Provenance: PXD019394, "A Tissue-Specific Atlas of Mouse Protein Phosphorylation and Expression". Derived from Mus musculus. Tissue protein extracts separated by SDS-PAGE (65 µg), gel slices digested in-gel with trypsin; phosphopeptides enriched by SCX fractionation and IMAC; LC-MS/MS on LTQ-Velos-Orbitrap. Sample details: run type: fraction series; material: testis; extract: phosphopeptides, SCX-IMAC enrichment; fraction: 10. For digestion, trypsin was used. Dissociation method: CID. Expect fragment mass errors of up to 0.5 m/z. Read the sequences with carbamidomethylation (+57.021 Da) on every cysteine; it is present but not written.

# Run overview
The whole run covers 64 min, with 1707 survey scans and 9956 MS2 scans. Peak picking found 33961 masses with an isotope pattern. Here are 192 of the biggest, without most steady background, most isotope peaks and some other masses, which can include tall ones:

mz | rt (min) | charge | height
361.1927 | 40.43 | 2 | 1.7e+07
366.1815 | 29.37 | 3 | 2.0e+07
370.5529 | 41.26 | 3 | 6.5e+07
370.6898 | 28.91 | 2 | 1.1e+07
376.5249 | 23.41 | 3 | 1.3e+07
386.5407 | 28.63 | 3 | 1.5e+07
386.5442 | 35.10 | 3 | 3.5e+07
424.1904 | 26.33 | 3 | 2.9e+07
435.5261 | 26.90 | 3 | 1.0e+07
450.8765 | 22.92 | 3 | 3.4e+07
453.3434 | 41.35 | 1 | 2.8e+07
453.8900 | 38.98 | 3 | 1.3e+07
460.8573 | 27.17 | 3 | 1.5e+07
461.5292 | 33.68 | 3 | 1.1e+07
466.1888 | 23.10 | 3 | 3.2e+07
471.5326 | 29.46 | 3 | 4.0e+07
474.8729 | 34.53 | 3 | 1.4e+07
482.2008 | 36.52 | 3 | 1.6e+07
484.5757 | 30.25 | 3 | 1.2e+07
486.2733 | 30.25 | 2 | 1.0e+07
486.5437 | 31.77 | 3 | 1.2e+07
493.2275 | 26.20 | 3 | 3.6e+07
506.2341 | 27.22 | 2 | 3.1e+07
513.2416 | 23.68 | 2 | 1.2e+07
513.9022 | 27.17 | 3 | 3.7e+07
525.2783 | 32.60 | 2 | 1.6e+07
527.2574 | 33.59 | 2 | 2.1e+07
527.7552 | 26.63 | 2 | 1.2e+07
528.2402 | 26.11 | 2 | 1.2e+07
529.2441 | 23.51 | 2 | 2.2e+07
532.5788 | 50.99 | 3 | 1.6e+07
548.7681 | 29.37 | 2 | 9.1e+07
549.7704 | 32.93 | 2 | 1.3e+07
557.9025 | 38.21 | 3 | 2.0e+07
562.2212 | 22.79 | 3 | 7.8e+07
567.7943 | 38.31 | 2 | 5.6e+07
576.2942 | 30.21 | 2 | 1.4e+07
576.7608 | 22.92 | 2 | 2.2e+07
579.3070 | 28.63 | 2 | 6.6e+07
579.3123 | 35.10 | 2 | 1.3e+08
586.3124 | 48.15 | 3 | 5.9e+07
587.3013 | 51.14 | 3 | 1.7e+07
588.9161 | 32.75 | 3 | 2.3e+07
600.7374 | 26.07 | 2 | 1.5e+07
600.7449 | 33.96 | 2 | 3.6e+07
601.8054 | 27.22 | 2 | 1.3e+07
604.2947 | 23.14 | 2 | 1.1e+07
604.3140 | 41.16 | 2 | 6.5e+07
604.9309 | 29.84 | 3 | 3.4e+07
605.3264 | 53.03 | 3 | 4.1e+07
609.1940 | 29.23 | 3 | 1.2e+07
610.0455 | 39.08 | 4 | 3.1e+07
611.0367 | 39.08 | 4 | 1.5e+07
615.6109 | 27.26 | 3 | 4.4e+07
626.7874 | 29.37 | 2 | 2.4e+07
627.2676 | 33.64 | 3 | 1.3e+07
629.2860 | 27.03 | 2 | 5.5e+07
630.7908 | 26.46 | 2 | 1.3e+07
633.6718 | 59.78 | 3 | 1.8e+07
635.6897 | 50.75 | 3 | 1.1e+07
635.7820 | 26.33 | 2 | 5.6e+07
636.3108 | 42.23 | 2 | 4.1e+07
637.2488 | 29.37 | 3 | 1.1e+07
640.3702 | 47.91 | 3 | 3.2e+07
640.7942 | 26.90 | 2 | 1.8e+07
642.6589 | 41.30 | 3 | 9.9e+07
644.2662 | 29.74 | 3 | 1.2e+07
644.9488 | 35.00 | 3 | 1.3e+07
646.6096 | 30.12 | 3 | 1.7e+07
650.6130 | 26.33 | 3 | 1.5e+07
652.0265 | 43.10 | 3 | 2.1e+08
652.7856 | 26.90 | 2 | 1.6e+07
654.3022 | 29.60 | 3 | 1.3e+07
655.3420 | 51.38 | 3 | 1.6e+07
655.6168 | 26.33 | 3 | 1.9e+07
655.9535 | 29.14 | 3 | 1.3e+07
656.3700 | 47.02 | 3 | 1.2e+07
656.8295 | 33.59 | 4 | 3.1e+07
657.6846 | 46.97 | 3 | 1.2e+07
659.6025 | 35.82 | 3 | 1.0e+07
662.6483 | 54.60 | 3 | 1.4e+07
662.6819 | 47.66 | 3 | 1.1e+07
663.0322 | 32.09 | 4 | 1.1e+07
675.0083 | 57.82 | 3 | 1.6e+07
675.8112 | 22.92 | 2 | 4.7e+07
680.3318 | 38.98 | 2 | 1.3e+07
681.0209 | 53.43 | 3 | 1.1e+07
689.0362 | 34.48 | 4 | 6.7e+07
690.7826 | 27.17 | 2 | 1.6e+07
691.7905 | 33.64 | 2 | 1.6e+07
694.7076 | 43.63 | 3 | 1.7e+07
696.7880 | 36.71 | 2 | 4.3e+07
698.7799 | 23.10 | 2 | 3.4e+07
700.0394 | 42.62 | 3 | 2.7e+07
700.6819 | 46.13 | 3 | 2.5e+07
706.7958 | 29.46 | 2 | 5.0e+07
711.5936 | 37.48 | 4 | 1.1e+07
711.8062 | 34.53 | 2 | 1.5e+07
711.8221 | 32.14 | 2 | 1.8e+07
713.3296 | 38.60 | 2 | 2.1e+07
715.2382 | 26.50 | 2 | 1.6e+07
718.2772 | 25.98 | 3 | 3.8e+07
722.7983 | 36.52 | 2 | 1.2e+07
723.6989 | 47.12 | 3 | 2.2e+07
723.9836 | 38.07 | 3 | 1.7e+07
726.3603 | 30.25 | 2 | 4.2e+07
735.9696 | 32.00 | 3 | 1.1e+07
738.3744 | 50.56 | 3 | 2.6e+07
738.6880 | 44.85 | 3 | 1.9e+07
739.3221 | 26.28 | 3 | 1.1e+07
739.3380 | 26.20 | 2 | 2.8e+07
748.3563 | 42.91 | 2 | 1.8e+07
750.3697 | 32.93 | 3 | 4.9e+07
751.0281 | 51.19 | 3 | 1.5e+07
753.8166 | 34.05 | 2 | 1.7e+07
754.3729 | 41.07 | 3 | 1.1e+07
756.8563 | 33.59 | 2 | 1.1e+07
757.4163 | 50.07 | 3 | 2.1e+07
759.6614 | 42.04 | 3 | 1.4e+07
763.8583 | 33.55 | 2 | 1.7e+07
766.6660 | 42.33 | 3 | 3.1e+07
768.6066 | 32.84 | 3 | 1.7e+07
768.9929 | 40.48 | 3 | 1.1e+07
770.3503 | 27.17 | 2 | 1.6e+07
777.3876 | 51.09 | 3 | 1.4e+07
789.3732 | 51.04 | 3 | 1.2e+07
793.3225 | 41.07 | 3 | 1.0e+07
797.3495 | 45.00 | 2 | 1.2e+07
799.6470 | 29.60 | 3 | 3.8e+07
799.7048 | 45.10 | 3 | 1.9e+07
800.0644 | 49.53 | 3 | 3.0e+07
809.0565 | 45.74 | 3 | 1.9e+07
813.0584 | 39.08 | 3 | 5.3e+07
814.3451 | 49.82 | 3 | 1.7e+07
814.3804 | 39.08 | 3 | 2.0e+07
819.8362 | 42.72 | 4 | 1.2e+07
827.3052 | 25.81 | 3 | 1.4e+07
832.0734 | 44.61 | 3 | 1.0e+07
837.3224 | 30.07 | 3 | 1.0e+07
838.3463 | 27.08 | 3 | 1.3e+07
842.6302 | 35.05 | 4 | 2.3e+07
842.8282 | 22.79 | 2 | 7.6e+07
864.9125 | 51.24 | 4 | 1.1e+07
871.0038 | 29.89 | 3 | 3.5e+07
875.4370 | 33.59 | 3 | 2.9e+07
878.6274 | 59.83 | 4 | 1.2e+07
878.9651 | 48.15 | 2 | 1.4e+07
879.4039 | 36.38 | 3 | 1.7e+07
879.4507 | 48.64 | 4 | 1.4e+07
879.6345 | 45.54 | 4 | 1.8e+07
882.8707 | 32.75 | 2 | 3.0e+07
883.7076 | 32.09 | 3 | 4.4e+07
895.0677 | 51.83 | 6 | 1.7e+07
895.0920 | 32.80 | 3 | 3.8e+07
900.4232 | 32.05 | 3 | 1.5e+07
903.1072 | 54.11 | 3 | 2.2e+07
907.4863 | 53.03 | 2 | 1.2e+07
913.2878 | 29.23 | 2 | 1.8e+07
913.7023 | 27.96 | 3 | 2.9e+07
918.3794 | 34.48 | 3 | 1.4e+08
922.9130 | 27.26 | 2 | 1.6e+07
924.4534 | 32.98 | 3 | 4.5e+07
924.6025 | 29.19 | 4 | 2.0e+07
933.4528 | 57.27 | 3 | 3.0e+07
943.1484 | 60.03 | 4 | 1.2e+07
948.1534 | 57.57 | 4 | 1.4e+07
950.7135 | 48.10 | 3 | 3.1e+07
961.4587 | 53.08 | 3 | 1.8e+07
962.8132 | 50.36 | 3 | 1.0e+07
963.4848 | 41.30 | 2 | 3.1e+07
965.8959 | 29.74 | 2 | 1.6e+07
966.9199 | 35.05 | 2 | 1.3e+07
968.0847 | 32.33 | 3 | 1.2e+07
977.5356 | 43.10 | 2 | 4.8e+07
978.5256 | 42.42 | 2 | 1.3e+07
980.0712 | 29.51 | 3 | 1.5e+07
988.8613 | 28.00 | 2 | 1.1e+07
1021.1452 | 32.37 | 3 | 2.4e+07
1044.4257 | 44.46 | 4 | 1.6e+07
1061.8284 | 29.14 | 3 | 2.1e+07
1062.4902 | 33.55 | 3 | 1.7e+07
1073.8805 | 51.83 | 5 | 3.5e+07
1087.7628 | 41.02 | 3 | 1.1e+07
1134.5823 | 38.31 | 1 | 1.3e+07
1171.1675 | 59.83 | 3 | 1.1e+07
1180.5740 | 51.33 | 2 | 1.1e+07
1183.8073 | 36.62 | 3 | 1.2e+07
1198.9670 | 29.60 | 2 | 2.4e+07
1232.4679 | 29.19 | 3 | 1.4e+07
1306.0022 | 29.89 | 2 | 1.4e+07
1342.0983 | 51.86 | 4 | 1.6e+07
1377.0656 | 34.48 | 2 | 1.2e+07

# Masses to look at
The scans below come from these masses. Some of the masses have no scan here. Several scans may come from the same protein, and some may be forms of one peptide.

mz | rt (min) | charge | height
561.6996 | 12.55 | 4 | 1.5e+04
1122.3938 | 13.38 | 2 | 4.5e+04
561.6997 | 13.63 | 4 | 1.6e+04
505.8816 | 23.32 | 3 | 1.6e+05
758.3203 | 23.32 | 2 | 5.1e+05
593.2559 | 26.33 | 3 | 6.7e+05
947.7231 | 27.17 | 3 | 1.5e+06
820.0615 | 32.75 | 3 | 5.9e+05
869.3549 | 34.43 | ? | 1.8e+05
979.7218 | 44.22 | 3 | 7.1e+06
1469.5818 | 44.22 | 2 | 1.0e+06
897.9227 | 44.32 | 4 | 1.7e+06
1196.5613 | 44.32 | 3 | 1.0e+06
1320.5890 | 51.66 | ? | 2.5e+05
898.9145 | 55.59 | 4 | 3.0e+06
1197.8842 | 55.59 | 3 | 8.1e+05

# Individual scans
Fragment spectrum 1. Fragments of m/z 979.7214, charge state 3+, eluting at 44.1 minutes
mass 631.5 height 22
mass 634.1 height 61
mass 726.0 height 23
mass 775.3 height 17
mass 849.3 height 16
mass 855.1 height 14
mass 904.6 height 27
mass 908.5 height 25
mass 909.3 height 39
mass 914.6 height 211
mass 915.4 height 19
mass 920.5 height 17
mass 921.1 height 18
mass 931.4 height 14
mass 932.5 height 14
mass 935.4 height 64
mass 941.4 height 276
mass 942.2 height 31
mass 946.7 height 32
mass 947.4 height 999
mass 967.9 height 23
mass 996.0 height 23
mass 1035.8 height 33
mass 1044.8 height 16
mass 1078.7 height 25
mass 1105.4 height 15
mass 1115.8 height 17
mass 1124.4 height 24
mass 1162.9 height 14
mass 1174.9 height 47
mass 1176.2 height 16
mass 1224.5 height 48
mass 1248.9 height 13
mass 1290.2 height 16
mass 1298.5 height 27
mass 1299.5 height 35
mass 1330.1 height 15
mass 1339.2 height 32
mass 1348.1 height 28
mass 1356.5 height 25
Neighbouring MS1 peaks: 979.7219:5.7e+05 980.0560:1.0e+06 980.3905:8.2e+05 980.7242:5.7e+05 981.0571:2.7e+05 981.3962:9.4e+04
Putative peptide: KNTFTAWS[Phospho]EEDS[Phospho]DYEIDDRDVNK 0.80; or KNTFTAWS[Phospho]EEDSDY[Phospho]EIDDRDVNK 0.05
Same sequence; the site is what is uncertain.
From: La-related protein 1 (Larp1, Q6ZQ58)
Interpreted peaks, taking the likeliest candidate:
y5: 631.5
y12-H3PO4++: 726.0
precursor-H3PO4+++: 947.4
y16-H3PO4++: 996.0
y18-H3PO4++: 1124.4
y19-H3PO4++: 1174.9
y21++: 1348.1

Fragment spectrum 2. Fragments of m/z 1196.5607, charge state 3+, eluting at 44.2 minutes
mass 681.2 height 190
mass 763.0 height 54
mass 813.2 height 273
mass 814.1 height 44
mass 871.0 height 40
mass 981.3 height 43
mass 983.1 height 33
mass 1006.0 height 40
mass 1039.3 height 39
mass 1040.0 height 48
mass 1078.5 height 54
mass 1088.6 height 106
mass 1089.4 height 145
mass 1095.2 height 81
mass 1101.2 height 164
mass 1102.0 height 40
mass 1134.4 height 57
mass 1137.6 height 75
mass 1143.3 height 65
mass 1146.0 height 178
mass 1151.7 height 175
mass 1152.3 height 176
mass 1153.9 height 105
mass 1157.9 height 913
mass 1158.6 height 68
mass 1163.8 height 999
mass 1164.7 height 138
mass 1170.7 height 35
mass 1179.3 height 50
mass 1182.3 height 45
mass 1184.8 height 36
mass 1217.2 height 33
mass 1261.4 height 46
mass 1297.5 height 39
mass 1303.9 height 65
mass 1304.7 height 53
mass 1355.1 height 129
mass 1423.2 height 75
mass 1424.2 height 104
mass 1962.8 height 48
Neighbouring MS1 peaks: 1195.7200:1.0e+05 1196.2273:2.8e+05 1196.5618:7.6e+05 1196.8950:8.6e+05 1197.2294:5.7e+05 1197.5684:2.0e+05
Putative peptide: TSS[Phospho]DSALHTSVMNPNPQDTYPGPTPPSVLPSRR selected as M+1 0.30; or TS[Phospho]SDSALHTSVMNPNPQDTYPGPTPPSVLPSRR selected as M+1 0.25; or TSSDS[Phospho]ALHTSVMNPNPQDTYPGPTPPSVLPSRR selected as M+1 0.20; or T[Phospho]SSDSALHTSVMNPNPQDTYPGPTPPSVLPSRR selected as M+1 0.10
Same sequence; the site is what is uncertain.
From: CREB-regulated transcription coactivator 2 (Crtc2, Q3U182)
Interpreted peaks, taking the likeliest candidate:
y13++: 681.2
b15-H3PO4++: 763.0
y15++: 813.2
y16++: 871.0
y18++: 983.1
y20++: 1088.6
y31-H3PO4+++: 1101.2
y21++: 1146.0
b21-H2O++ or b21-NH3++: 1153.9
precursor-H3PO4+++: 1163.8
b12: 1297.5
y25++: 1355.1
y26++: 1423.2
b18: 1962.8

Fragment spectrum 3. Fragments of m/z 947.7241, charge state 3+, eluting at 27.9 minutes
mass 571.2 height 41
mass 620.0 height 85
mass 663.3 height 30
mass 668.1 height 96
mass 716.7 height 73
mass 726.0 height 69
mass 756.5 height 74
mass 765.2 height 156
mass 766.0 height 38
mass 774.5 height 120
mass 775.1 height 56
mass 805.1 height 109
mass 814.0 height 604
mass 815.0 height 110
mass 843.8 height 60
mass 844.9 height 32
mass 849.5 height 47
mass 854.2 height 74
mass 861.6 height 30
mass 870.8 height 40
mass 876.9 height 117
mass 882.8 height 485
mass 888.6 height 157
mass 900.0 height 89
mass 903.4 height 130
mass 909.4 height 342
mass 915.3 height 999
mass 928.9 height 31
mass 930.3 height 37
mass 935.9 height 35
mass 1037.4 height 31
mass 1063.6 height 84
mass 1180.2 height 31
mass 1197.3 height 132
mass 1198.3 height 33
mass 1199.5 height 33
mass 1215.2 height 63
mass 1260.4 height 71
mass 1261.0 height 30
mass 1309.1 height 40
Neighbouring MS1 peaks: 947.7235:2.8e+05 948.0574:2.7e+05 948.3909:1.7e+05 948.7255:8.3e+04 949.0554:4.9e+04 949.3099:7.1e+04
Putative peptide: SHSGTS[Phospho]PDNT[Phospho]APPPPPPRPQPSHS[Phospho]R 0.15; or SHSGTS[Phospho]PDNT[Phospho]APPPPPPRPQPS[Phospho]HSR 0.15; or SHS[Phospho]GTS[Phospho]PDNTAPPPPPPRPQPSHS[Phospho]R 0.05; or SHS[Phospho]GTS[Phospho]PDNTAPPPPPPRPQPS[Phospho]HSR 0.05
Same sequence; the site is what is uncertain.
From: RalBP1-associated Eps domain-containing protein 1 (Reps1, O54916), if the peptide is right
Interpreted peaks, taking the likeliest candidate:
y10-H3PO4++: 571.2
y5: 663.3
y12-H3PO4++: 668.1
y13-H3PO4++: 716.7
y14-H3PO4++: 765.2
y6-NH3: 774.5
y14-H2O++: 805.1
y14++: 814.0
y7: 888.6
precursor-H3PO4+++: 915.3
b18-H3PO4++: 928.9
y23-H3PO4++: 1260.4
y23++: 1309.1

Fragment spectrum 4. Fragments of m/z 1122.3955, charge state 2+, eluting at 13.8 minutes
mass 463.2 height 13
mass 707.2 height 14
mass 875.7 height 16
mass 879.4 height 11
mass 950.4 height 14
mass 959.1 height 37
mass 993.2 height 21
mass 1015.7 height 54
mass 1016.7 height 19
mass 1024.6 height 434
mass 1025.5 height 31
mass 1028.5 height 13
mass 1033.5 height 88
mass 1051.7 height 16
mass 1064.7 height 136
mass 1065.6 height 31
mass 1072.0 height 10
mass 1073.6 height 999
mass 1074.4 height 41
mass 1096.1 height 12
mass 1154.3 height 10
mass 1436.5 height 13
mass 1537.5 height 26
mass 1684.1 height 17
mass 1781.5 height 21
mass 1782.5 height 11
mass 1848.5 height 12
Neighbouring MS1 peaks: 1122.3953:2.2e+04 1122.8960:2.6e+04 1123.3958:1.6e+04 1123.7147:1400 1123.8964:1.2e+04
Putative peptide: TKS[Phospho]DES[Phospho]GEEKNGDEDCQR 0.90; or T[Phospho]KSDES[Phospho]GEEKNGDEDCQR 0.05
Same sequence; the site is what is uncertain.
From: La-related protein 1 (Larp1, Q6ZQ58)
Interpreted peaks, taking the likeliest candidate:
y3: 463.2
y5: 707.2
y7: 879.4
y16-H3PO4++: 959.1
y8: 993.2
precursor-H3PO4++: 1073.6
b13: 1537.5
b15: 1781.5
b15 M+1: 1782.5

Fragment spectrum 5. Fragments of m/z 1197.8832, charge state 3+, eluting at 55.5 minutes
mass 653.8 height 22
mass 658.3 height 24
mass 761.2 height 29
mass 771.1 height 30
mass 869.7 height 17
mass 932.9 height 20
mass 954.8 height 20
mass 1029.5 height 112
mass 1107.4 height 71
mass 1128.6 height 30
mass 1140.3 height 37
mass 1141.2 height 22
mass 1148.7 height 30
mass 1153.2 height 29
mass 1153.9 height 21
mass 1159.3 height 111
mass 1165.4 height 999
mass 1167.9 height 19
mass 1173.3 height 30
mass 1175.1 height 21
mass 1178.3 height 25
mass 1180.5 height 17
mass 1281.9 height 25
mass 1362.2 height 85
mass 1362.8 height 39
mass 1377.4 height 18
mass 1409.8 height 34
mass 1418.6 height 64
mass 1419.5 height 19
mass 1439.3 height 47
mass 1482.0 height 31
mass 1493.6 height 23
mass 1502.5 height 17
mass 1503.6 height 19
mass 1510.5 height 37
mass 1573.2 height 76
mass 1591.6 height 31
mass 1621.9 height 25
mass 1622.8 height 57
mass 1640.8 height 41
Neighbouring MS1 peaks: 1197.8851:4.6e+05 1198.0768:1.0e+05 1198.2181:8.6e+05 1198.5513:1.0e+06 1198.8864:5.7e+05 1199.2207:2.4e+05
Putative peptide: SSHYGGS[Phospho]LPNVNQIGCGLAEFQSPLHSPLDSSR 0.50; or SSHYGGSLPNVNQIGCGLAEFQS[Phospho]PLHSPLDSSR 0.15; or SS[Phospho]HYGGSLPNVNQIGCGLAEFQSPLHSPLDSSR 0.10; or S[Phospho]SHYGGSLPNVNQIGCGLAEFQSPLHSPLDSSR 0.05
Same sequence; the site is what is uncertain.
From: CREB-regulated transcription coactivator 2 (Crtc2, Q3U182), if the peptide is right
Interpreted peaks, taking the likeliest candidate:
b7-H3PO4: 658.3
y19++: 1029.5
precursor-H3PO4+++: 1165.4
y25++: 1362.2
y26-H2O++: 1409.8
y26++: 1418.6
y28-H3PO4++: 1482.0
y29-H3PO4++: 1510.5
b30-H3PO4++: 1573.2
b15: 1591.6
y30++: 1640.8

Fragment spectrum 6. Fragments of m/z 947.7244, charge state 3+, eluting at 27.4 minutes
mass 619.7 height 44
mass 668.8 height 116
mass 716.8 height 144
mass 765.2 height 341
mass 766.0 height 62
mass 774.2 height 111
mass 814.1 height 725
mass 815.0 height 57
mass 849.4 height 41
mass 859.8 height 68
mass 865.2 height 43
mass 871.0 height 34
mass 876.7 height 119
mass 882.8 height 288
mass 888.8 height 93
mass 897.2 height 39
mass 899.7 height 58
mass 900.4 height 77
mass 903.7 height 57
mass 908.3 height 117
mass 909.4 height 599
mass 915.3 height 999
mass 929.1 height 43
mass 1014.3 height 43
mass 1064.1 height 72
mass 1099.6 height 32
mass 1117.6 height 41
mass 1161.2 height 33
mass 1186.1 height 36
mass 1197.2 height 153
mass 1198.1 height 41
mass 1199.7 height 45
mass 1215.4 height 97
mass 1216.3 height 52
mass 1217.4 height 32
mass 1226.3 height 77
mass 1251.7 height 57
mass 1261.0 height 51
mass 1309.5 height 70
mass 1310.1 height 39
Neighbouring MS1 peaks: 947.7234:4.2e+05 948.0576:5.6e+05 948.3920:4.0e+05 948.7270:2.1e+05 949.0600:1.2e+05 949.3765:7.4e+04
Putative peptide: SHSGTS[Phospho]PDNT[Phospho]APPPPPPRPQPSHS[Phospho]R 0.15; or SHSGTS[Phospho]PDNT[Phospho]APPPPPPRPQPS[Phospho]HSR 0.15; or S[Phospho]HSGTSPDNT[Phospho]APPPPPPRPQPSHS[Phospho]R 0.05
Same sequence; the site is what is uncertain.
From: RalBP1-associated Eps domain-containing protein 1 (Reps1, O54916), if the peptide is right
Interpreted peaks, taking the likeliest candidate:
y11++: 668.8
y12++ or y13-H3PO4++: 716.8
y13++ or y14-H3PO4++: 765.2
y6-NH3: 774.2
y14++: 814.1
precursor-H3PO4+++: 915.3
b11-H2O: 1197.2
b11-H2O M+1: 1198.1
b11: 1215.4
b11 M+1: 1216.3

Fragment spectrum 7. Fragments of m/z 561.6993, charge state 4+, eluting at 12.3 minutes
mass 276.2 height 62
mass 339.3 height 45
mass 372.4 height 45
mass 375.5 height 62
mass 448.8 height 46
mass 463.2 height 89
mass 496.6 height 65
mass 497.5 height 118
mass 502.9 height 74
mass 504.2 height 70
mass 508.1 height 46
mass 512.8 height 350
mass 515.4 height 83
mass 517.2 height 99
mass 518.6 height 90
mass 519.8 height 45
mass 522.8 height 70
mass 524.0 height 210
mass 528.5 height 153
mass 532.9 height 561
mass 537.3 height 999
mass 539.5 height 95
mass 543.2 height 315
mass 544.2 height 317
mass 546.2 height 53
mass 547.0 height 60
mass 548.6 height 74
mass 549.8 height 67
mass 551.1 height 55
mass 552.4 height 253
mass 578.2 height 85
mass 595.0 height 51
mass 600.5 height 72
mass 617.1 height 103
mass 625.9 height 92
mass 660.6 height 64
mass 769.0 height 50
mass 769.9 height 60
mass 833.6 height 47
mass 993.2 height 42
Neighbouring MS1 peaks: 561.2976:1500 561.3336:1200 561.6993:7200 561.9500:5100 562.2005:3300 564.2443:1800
Putative peptide: TKS[Phospho]DES[Phospho]GEEKNGDEDCQR 0.50; or T[Phospho]KSDES[Phospho]GEEKNGDEDCQR 0.35
Same sequence; the site is what is uncertain.
From: La-related protein 1 (Larp1, Q6ZQ58)
Interpreted peaks, taking the likeliest candidate:
b8-H3PO4++: 448.8
y3: 463.2
y8++ or b8++: 497.5
precursor-H3PO4++++: 537.3
b5-H3PO4: 543.2
y9-H2O++: 552.4
y4: 578.2
y10++: 625.9

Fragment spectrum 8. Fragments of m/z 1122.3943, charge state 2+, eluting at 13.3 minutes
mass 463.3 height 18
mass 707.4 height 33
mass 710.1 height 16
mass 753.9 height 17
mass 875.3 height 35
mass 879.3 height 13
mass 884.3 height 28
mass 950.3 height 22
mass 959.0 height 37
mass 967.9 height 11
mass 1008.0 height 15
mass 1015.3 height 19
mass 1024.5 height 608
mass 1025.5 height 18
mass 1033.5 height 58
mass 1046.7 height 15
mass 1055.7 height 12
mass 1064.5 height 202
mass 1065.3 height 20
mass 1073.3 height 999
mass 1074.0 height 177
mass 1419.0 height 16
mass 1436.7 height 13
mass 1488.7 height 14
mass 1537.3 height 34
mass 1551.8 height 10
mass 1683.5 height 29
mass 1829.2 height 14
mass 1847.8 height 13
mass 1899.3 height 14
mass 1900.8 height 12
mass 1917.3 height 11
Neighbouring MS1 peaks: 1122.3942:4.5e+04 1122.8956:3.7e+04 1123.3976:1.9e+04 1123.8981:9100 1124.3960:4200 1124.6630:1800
Same precursor as scan 4. The peaks in common include that scan's b13, y3, y5 and y7.
Putative peptide: TKS[Phospho]DES[Phospho]GEEKNGDEDCQR 0.70; or T[Phospho]KSDES[Phospho]GEEKNGDEDCQR 0.15; or T[Phospho]KS[Phospho]DESGEEKNGDEDCQR 0.05
Same sequence; the site is what is uncertain.
From: La-related protein 1 (Larp1, Q6ZQ58)
Interpreted peaks, taking the likeliest candidate:
y3: 463.3
y5: 707.4
y15-H3PO4++: 875.3
y7: 879.3
y16-H3PO4++: 959.0
precursor-H3PO4++: 1073.3
b13: 1537.3
b15-H3PO4: 1683.5

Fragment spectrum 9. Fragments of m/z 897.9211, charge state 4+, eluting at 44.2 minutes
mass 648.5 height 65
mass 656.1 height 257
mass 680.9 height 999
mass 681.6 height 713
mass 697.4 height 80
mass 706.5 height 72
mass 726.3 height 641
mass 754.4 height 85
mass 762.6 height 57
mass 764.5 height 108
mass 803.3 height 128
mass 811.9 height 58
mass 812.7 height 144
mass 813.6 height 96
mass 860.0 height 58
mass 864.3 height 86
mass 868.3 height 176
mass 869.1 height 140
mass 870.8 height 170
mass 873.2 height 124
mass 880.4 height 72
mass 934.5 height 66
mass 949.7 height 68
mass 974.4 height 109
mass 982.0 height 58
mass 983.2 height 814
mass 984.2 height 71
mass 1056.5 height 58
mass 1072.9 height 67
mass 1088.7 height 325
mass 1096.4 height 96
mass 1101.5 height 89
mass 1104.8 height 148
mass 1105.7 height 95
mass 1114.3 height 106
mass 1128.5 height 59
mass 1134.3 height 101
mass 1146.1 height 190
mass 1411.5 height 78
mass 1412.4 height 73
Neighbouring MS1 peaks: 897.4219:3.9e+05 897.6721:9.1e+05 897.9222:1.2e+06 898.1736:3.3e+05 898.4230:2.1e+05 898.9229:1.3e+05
Putative peptide: TS[Phospho]SDSALHTSVMNPNPQDTYPGPTPPSVLPSRR selected as M+2 0.15; or TSS[Phospho]DSALHTSVMNPNPQDTYPGPTPPSVLPSRR selected as M+2 0.15; or TSSDS[Phospho]ALHTSVMNPNPQDTYPGPTPPSVLPSRR selected as M+2 0.15; or TSSDSALHTS[Phospho]VMNPNPQDTYPGPTPPSVLPSRR selected as M+2 0.15
Same sequence; the site is what is uncertain.
From: CREB-regulated transcription coactivator 2 (Crtc2, Q3U182), if the peptide is right
Interpreted peaks, taking the likeliest candidate:
y13++: 680.9
y20+++: 726.3
y21+++: 764.5
y16++: 870.8
precursor-H3PO4++++: 873.2
y17++: 934.5
b18++: 982.0
y18++: 983.2
y20++: 1088.7
b20++: 1114.3
y21++: 1146.1
b13: 1411.5
b13 M+1: 1412.4

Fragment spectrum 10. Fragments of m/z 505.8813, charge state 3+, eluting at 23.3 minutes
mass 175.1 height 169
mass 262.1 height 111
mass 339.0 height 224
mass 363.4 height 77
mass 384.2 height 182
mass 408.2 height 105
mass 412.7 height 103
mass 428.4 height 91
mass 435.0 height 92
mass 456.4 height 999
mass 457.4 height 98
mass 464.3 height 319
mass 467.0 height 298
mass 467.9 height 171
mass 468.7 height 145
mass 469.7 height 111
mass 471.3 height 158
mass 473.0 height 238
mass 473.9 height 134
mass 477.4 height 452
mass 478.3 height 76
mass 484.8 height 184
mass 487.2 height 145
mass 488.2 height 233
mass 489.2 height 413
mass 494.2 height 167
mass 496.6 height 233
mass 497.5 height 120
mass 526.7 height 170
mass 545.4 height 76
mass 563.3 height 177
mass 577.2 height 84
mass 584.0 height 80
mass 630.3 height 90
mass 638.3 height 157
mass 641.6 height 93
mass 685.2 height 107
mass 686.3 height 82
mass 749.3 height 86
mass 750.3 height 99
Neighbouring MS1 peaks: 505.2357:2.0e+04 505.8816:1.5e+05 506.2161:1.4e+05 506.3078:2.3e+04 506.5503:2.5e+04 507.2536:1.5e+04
Putative peptide: NRS[Phospho]AEEGEVTESK 0.99
From: 182 kDa tankyrase-1-binding protein (Tnks1bp1, P58871)
Interpreted peaks:
y3: 363.4
b6++: 384.2
b7++: 412.7
b8-H3PO4++: 428.4
y4: 464.3
b8++: 477.4
b9++: 526.7
y5-H2O: 545.4
y5: 563.3
b10++: 577.2
b5: 638.3
b12++: 685.2
y7 or b6-H2O: 749.3

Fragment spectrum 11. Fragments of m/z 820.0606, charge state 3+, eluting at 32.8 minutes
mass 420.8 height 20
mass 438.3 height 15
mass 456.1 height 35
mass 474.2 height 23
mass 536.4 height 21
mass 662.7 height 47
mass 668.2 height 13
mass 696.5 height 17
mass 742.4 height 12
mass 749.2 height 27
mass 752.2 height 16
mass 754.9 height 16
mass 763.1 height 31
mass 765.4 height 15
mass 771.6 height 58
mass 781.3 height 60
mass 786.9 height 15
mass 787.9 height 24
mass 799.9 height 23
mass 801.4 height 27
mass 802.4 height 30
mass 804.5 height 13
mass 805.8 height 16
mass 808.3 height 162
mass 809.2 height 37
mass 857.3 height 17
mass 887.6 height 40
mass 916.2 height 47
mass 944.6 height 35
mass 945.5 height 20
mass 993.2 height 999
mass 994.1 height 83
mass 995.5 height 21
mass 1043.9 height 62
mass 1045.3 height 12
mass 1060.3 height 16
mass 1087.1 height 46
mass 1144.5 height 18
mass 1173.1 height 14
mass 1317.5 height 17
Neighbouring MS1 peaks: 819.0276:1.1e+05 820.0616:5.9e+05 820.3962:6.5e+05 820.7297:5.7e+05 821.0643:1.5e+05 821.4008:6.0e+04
Putative peptide: LGDSTPGGGDSAVESGPAPSKVESTR 0.90
From: Dynein axonemal assembly factor 3 (Dnaaf3, Q3UYV8)
Interpreted peaks:
b5-H2O: 456.1
y10++: 536.4
y21+++: 662.7
y16++: 801.4
y18++: 887.6
y19++: 916.2
y21++: 993.2
y22++: 1043.9
y23++: 1087.1

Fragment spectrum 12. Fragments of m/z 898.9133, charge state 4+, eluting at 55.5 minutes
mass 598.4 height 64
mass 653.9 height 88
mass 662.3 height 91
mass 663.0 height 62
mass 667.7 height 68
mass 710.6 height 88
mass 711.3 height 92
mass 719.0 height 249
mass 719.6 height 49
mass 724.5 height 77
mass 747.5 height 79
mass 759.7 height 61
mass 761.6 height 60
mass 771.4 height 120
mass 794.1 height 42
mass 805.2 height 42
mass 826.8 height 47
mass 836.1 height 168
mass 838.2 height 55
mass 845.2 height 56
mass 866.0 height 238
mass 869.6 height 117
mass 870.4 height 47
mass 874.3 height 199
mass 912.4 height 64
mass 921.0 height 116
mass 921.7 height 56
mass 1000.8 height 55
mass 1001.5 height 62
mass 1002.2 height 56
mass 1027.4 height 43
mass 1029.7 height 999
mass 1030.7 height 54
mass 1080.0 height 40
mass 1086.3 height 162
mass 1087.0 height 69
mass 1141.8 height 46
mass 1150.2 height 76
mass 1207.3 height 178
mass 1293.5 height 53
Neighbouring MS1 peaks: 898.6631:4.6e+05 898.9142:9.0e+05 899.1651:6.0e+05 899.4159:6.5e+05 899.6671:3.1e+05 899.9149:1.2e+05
Putative peptide: SS[Phospho]HYGGSLPNVNQIGCGLAEFQSPLHSPLDSSR selected as M+1 0.35; or SSHYGGS[Phospho]LPNVNQIGCGLAEFQSPLHSPLDSSR selected as M+1 0.30; or S[Phospho]SHYGGSLPNVNQIGCGLAEFQSPLHSPLDSSR selected as M+1 0.20
Same sequence; the site is what is uncertain.
From: CREB-regulated transcription coactivator 2 (Crtc2, Q3U182)
Interpreted peaks, taking the likeliest candidate:
b13-H3PO4++ or y12++: 662.3
b13++: 711.3
b14-H3PO4++: 719.0
b15-H3PO4++: 747.5
b8-H3PO4: 771.4
y15++: 836.1
precursor-H3PO4++++: 874.3
y17++: 921.0
y19++: 1029.7
y20++ or b21-H3PO4++: 1086.3
y22++: 1207.3
b12: 1293.5

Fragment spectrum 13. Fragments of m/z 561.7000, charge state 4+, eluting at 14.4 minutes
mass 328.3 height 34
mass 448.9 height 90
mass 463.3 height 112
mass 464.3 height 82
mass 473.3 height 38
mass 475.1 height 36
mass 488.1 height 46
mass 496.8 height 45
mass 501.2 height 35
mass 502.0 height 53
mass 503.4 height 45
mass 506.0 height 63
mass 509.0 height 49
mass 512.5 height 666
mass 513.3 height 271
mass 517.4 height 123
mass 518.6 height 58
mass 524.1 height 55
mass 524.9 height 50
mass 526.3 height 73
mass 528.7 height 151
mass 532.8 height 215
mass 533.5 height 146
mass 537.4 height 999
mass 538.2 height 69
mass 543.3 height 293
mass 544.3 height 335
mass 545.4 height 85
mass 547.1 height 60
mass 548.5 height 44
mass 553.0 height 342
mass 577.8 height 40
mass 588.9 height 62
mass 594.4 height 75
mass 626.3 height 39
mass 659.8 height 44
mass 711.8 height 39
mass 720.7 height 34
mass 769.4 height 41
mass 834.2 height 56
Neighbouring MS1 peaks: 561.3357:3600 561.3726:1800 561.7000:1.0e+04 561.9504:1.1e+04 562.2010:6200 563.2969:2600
Putative peptide: TKS[Phospho]DES[Phospho]GEEKNGDEDCQR 0.50; or T[Phospho]KSDES[Phospho]GEEKNGDEDCQR 0.30; or T[Phospho]KS[Phospho]DESGEEKNGDEDCQR 0.10
Same sequence; the site is what is uncertain.
From: La-related protein 1 (Larp1, Q6ZQ58)
Interpreted peaks, taking the likeliest candidate:
b8-H3PO4++: 448.9
y3: 463.3
precursor-H3PO4++++: 537.4
b5-H3PO4: 543.3
b12++: 711.8
b13++: 769.4

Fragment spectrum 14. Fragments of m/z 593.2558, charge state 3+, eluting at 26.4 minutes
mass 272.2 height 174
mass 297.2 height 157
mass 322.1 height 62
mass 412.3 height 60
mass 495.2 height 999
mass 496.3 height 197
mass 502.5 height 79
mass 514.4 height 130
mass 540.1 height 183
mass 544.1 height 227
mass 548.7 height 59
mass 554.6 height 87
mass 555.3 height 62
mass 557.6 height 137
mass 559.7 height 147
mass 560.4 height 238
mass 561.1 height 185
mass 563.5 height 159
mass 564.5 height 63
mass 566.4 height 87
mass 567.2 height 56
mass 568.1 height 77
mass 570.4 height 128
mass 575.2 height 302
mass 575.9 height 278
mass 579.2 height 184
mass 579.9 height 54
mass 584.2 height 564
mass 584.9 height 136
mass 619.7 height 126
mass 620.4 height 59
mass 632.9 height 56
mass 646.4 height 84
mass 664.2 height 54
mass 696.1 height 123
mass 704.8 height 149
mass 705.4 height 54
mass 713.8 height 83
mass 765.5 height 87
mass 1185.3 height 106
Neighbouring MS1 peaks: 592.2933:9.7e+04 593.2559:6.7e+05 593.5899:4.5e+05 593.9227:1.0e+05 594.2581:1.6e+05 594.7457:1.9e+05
Putative peptide: [Gln->pyro-Glu]-QHYQKETESAPGS[Phospho]PR 0.98
From: La-related protein 1 (Larp1, Q6ZQ58)
Interpreted peaks:
y2: 272.2
y5++: 297.2
b3: 412.3
y5-H3PO4: 495.2
b14-H3PO4+++: 502.5
b8++: 514.4
b4: 540.1
b9-H2O++: 548.7
b9++: 557.6
y6-H3PO4: 566.4
y5-H2O: 575.2
b10-H2O++: 584.2
y11++: 619.7
b11-H2O++: 632.9
y6: 664.2
b13-H3PO4++: 704.8
y13++: 765.5
b10: 1185.3

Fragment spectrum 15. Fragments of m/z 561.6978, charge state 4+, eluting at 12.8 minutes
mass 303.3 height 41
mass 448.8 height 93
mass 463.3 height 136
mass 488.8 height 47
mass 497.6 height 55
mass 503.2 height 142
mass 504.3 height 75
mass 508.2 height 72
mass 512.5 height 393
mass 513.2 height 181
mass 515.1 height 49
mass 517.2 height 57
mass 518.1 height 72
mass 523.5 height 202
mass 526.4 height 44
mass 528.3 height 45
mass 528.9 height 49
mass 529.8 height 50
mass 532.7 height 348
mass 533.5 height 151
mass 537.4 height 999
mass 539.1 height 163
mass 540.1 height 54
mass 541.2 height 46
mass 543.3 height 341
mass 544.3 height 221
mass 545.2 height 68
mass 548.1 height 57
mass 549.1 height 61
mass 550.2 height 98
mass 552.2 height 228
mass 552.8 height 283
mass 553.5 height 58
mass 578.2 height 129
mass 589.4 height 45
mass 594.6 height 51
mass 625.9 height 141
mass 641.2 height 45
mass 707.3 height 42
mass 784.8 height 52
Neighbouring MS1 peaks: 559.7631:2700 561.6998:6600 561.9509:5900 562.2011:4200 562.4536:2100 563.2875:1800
Putative peptide: TKS[Phospho]DES[Phospho]GEEKNGDEDCQR 0.50; or T[Phospho]KSDES[Phospho]GEEKNGDEDCQR 0.35
Same sequence; the site is what is uncertain.
From: La-related protein 1 (Larp1, Q6ZQ58)
Interpreted peaks, taking the likeliest candidate:
y2: 303.3
b8-H3PO4++: 448.8
y3: 463.3
b9-H3PO4++ or b13+++: 513.2
precursor-H3PO4++++: 537.4
b5-H3PO4: 543.3
y4: 578.2
y10++: 625.9
b5: 641.2
y5: 707.3
b14-H3PO4++: 784.8

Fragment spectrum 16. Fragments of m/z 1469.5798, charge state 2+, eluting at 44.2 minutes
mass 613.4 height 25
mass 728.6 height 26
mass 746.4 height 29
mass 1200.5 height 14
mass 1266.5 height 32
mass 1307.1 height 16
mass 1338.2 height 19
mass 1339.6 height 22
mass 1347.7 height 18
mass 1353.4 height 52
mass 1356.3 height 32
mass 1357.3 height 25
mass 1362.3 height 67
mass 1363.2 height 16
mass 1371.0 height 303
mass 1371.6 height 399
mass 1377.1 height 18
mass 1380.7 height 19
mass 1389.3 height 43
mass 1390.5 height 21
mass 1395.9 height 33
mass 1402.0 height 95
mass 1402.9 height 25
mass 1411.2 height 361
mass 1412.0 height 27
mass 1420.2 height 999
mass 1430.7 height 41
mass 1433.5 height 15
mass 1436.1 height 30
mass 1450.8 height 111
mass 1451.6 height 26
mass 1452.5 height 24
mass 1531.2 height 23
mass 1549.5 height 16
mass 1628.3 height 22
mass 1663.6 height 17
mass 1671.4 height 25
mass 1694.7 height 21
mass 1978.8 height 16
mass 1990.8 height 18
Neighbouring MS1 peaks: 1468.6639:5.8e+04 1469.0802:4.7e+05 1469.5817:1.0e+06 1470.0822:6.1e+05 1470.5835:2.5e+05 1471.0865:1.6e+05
Putative peptide: KNTFTAWS[Phospho]EEDS[Phospho]DYEIDDRDVNK selected as M+1 0.50; or KNT[Phospho]FTAWSEEDS[Phospho]DYEIDDRDVNK selected as M+1 0.20; or KNTFT[Phospho]AWSEEDS[Phospho]DYEIDDRDVNK selected as M+1 0.15
Same sequence; the site is what is uncertain.
From: La-related protein 1 (Larp1, Q6ZQ58)
Interpreted peaks, taking the likeliest candidate:
y5-H2O: 613.4
y6: 746.4
y10: 1266.5
b11-H2O: 1371.6
b11: 1389.3
precursor-H3PO4++: 1420.2
y12-H3PO4: 1450.8
b13: 1671.4
y14-H3PO4: 1694.7
b16-H3PO4: 1978.8
y16-H3PO4: 1990.8

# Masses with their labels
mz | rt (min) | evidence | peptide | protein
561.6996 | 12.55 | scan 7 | TKS[Phospho]DES[Phospho]GEEKNGDEDCQR (site uncertain) | Larp1
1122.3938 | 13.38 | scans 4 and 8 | TKS[Phospho]DES[Phospho]GEEKNGDEDCQR (site uncertain) | Larp1
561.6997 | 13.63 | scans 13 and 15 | TKS[Phospho]DES[Phospho]GEEKNGDEDCQR (site uncertain) | Larp1
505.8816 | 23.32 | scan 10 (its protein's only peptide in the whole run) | NRS[Phospho]AEEGEVTESK | Tnks1bp1 (rests on one peptide)
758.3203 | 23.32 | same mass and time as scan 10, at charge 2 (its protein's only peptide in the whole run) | NRS[Phospho]AEEGEVTESK | Tnks1bp1 (rests on one peptide)
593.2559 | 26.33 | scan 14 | [Gln->pyro-Glu]-QHYQKETESAPGS[Phospho]PR | Larp1
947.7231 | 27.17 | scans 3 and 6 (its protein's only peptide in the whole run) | SHSGTS[Phospho]PDNT[Phospho]APPPPPPRPQPSHS[Phospho]R (only a guess) | Reps1, if the peptide is right (rests on one peptide)
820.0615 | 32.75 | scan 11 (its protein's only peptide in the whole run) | LGDSTPGGGDSAVESGPAPSKVESTR | Dnaaf3 (rests on one peptide)
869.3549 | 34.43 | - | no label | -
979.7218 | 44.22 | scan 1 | KNTFTAWS[Phospho]EEDS[Phospho]DYEIDDRDVNK (site uncertain) | Larp1
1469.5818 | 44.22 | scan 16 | KNTFTAWS[Phospho]EEDS[Phospho]DYEIDDRDVNK selected as M+1 (site uncertain) | Larp1
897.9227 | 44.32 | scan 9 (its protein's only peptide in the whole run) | TS[Phospho]SDSALHTSVMNPNPQDTYPGPTPPSVLPSRR selected as M+2 (only a guess) | Crtc2, if the peptide is right (rests on one peptide)
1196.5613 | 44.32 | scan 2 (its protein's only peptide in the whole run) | TSS[Phospho]DSALHTSVMNPNPQDTYPGPTPPSVLPSRR selected as M+1 (site uncertain) | Crtc2 (rests on one peptide)
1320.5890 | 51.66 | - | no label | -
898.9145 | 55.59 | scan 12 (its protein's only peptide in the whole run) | SS[Phospho]HYGGSLPNVNQIGCGLAEFQSPLHSPLDSSR selected as M+1 (site uncertain) | Crtc2 (rests on one peptide)
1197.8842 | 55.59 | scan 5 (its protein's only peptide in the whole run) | SSHYGGS[Phospho]LPNVNQIGCGLAEFQSPLHSPLDSSR (only a guess) | Crtc2, if the peptide is right (rests on one peptide)

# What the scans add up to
- Scans 1, 4, 7, 8, 13, 14, 15 and 16: 3 peptides of La-related protein 1 (Larp1, Q6ZQ58). These scans cover residues 196-213, 486-500 and 597-619 of its 1072 residues.
- Scans 2 and 12: 2 peptides of CREB-regulated transcription coactivator 2 (Crtc2, Q3U182). These scans cover residues 64-96 and 169-201 of its 692 residues. Scans 5 and 9 may belong here too.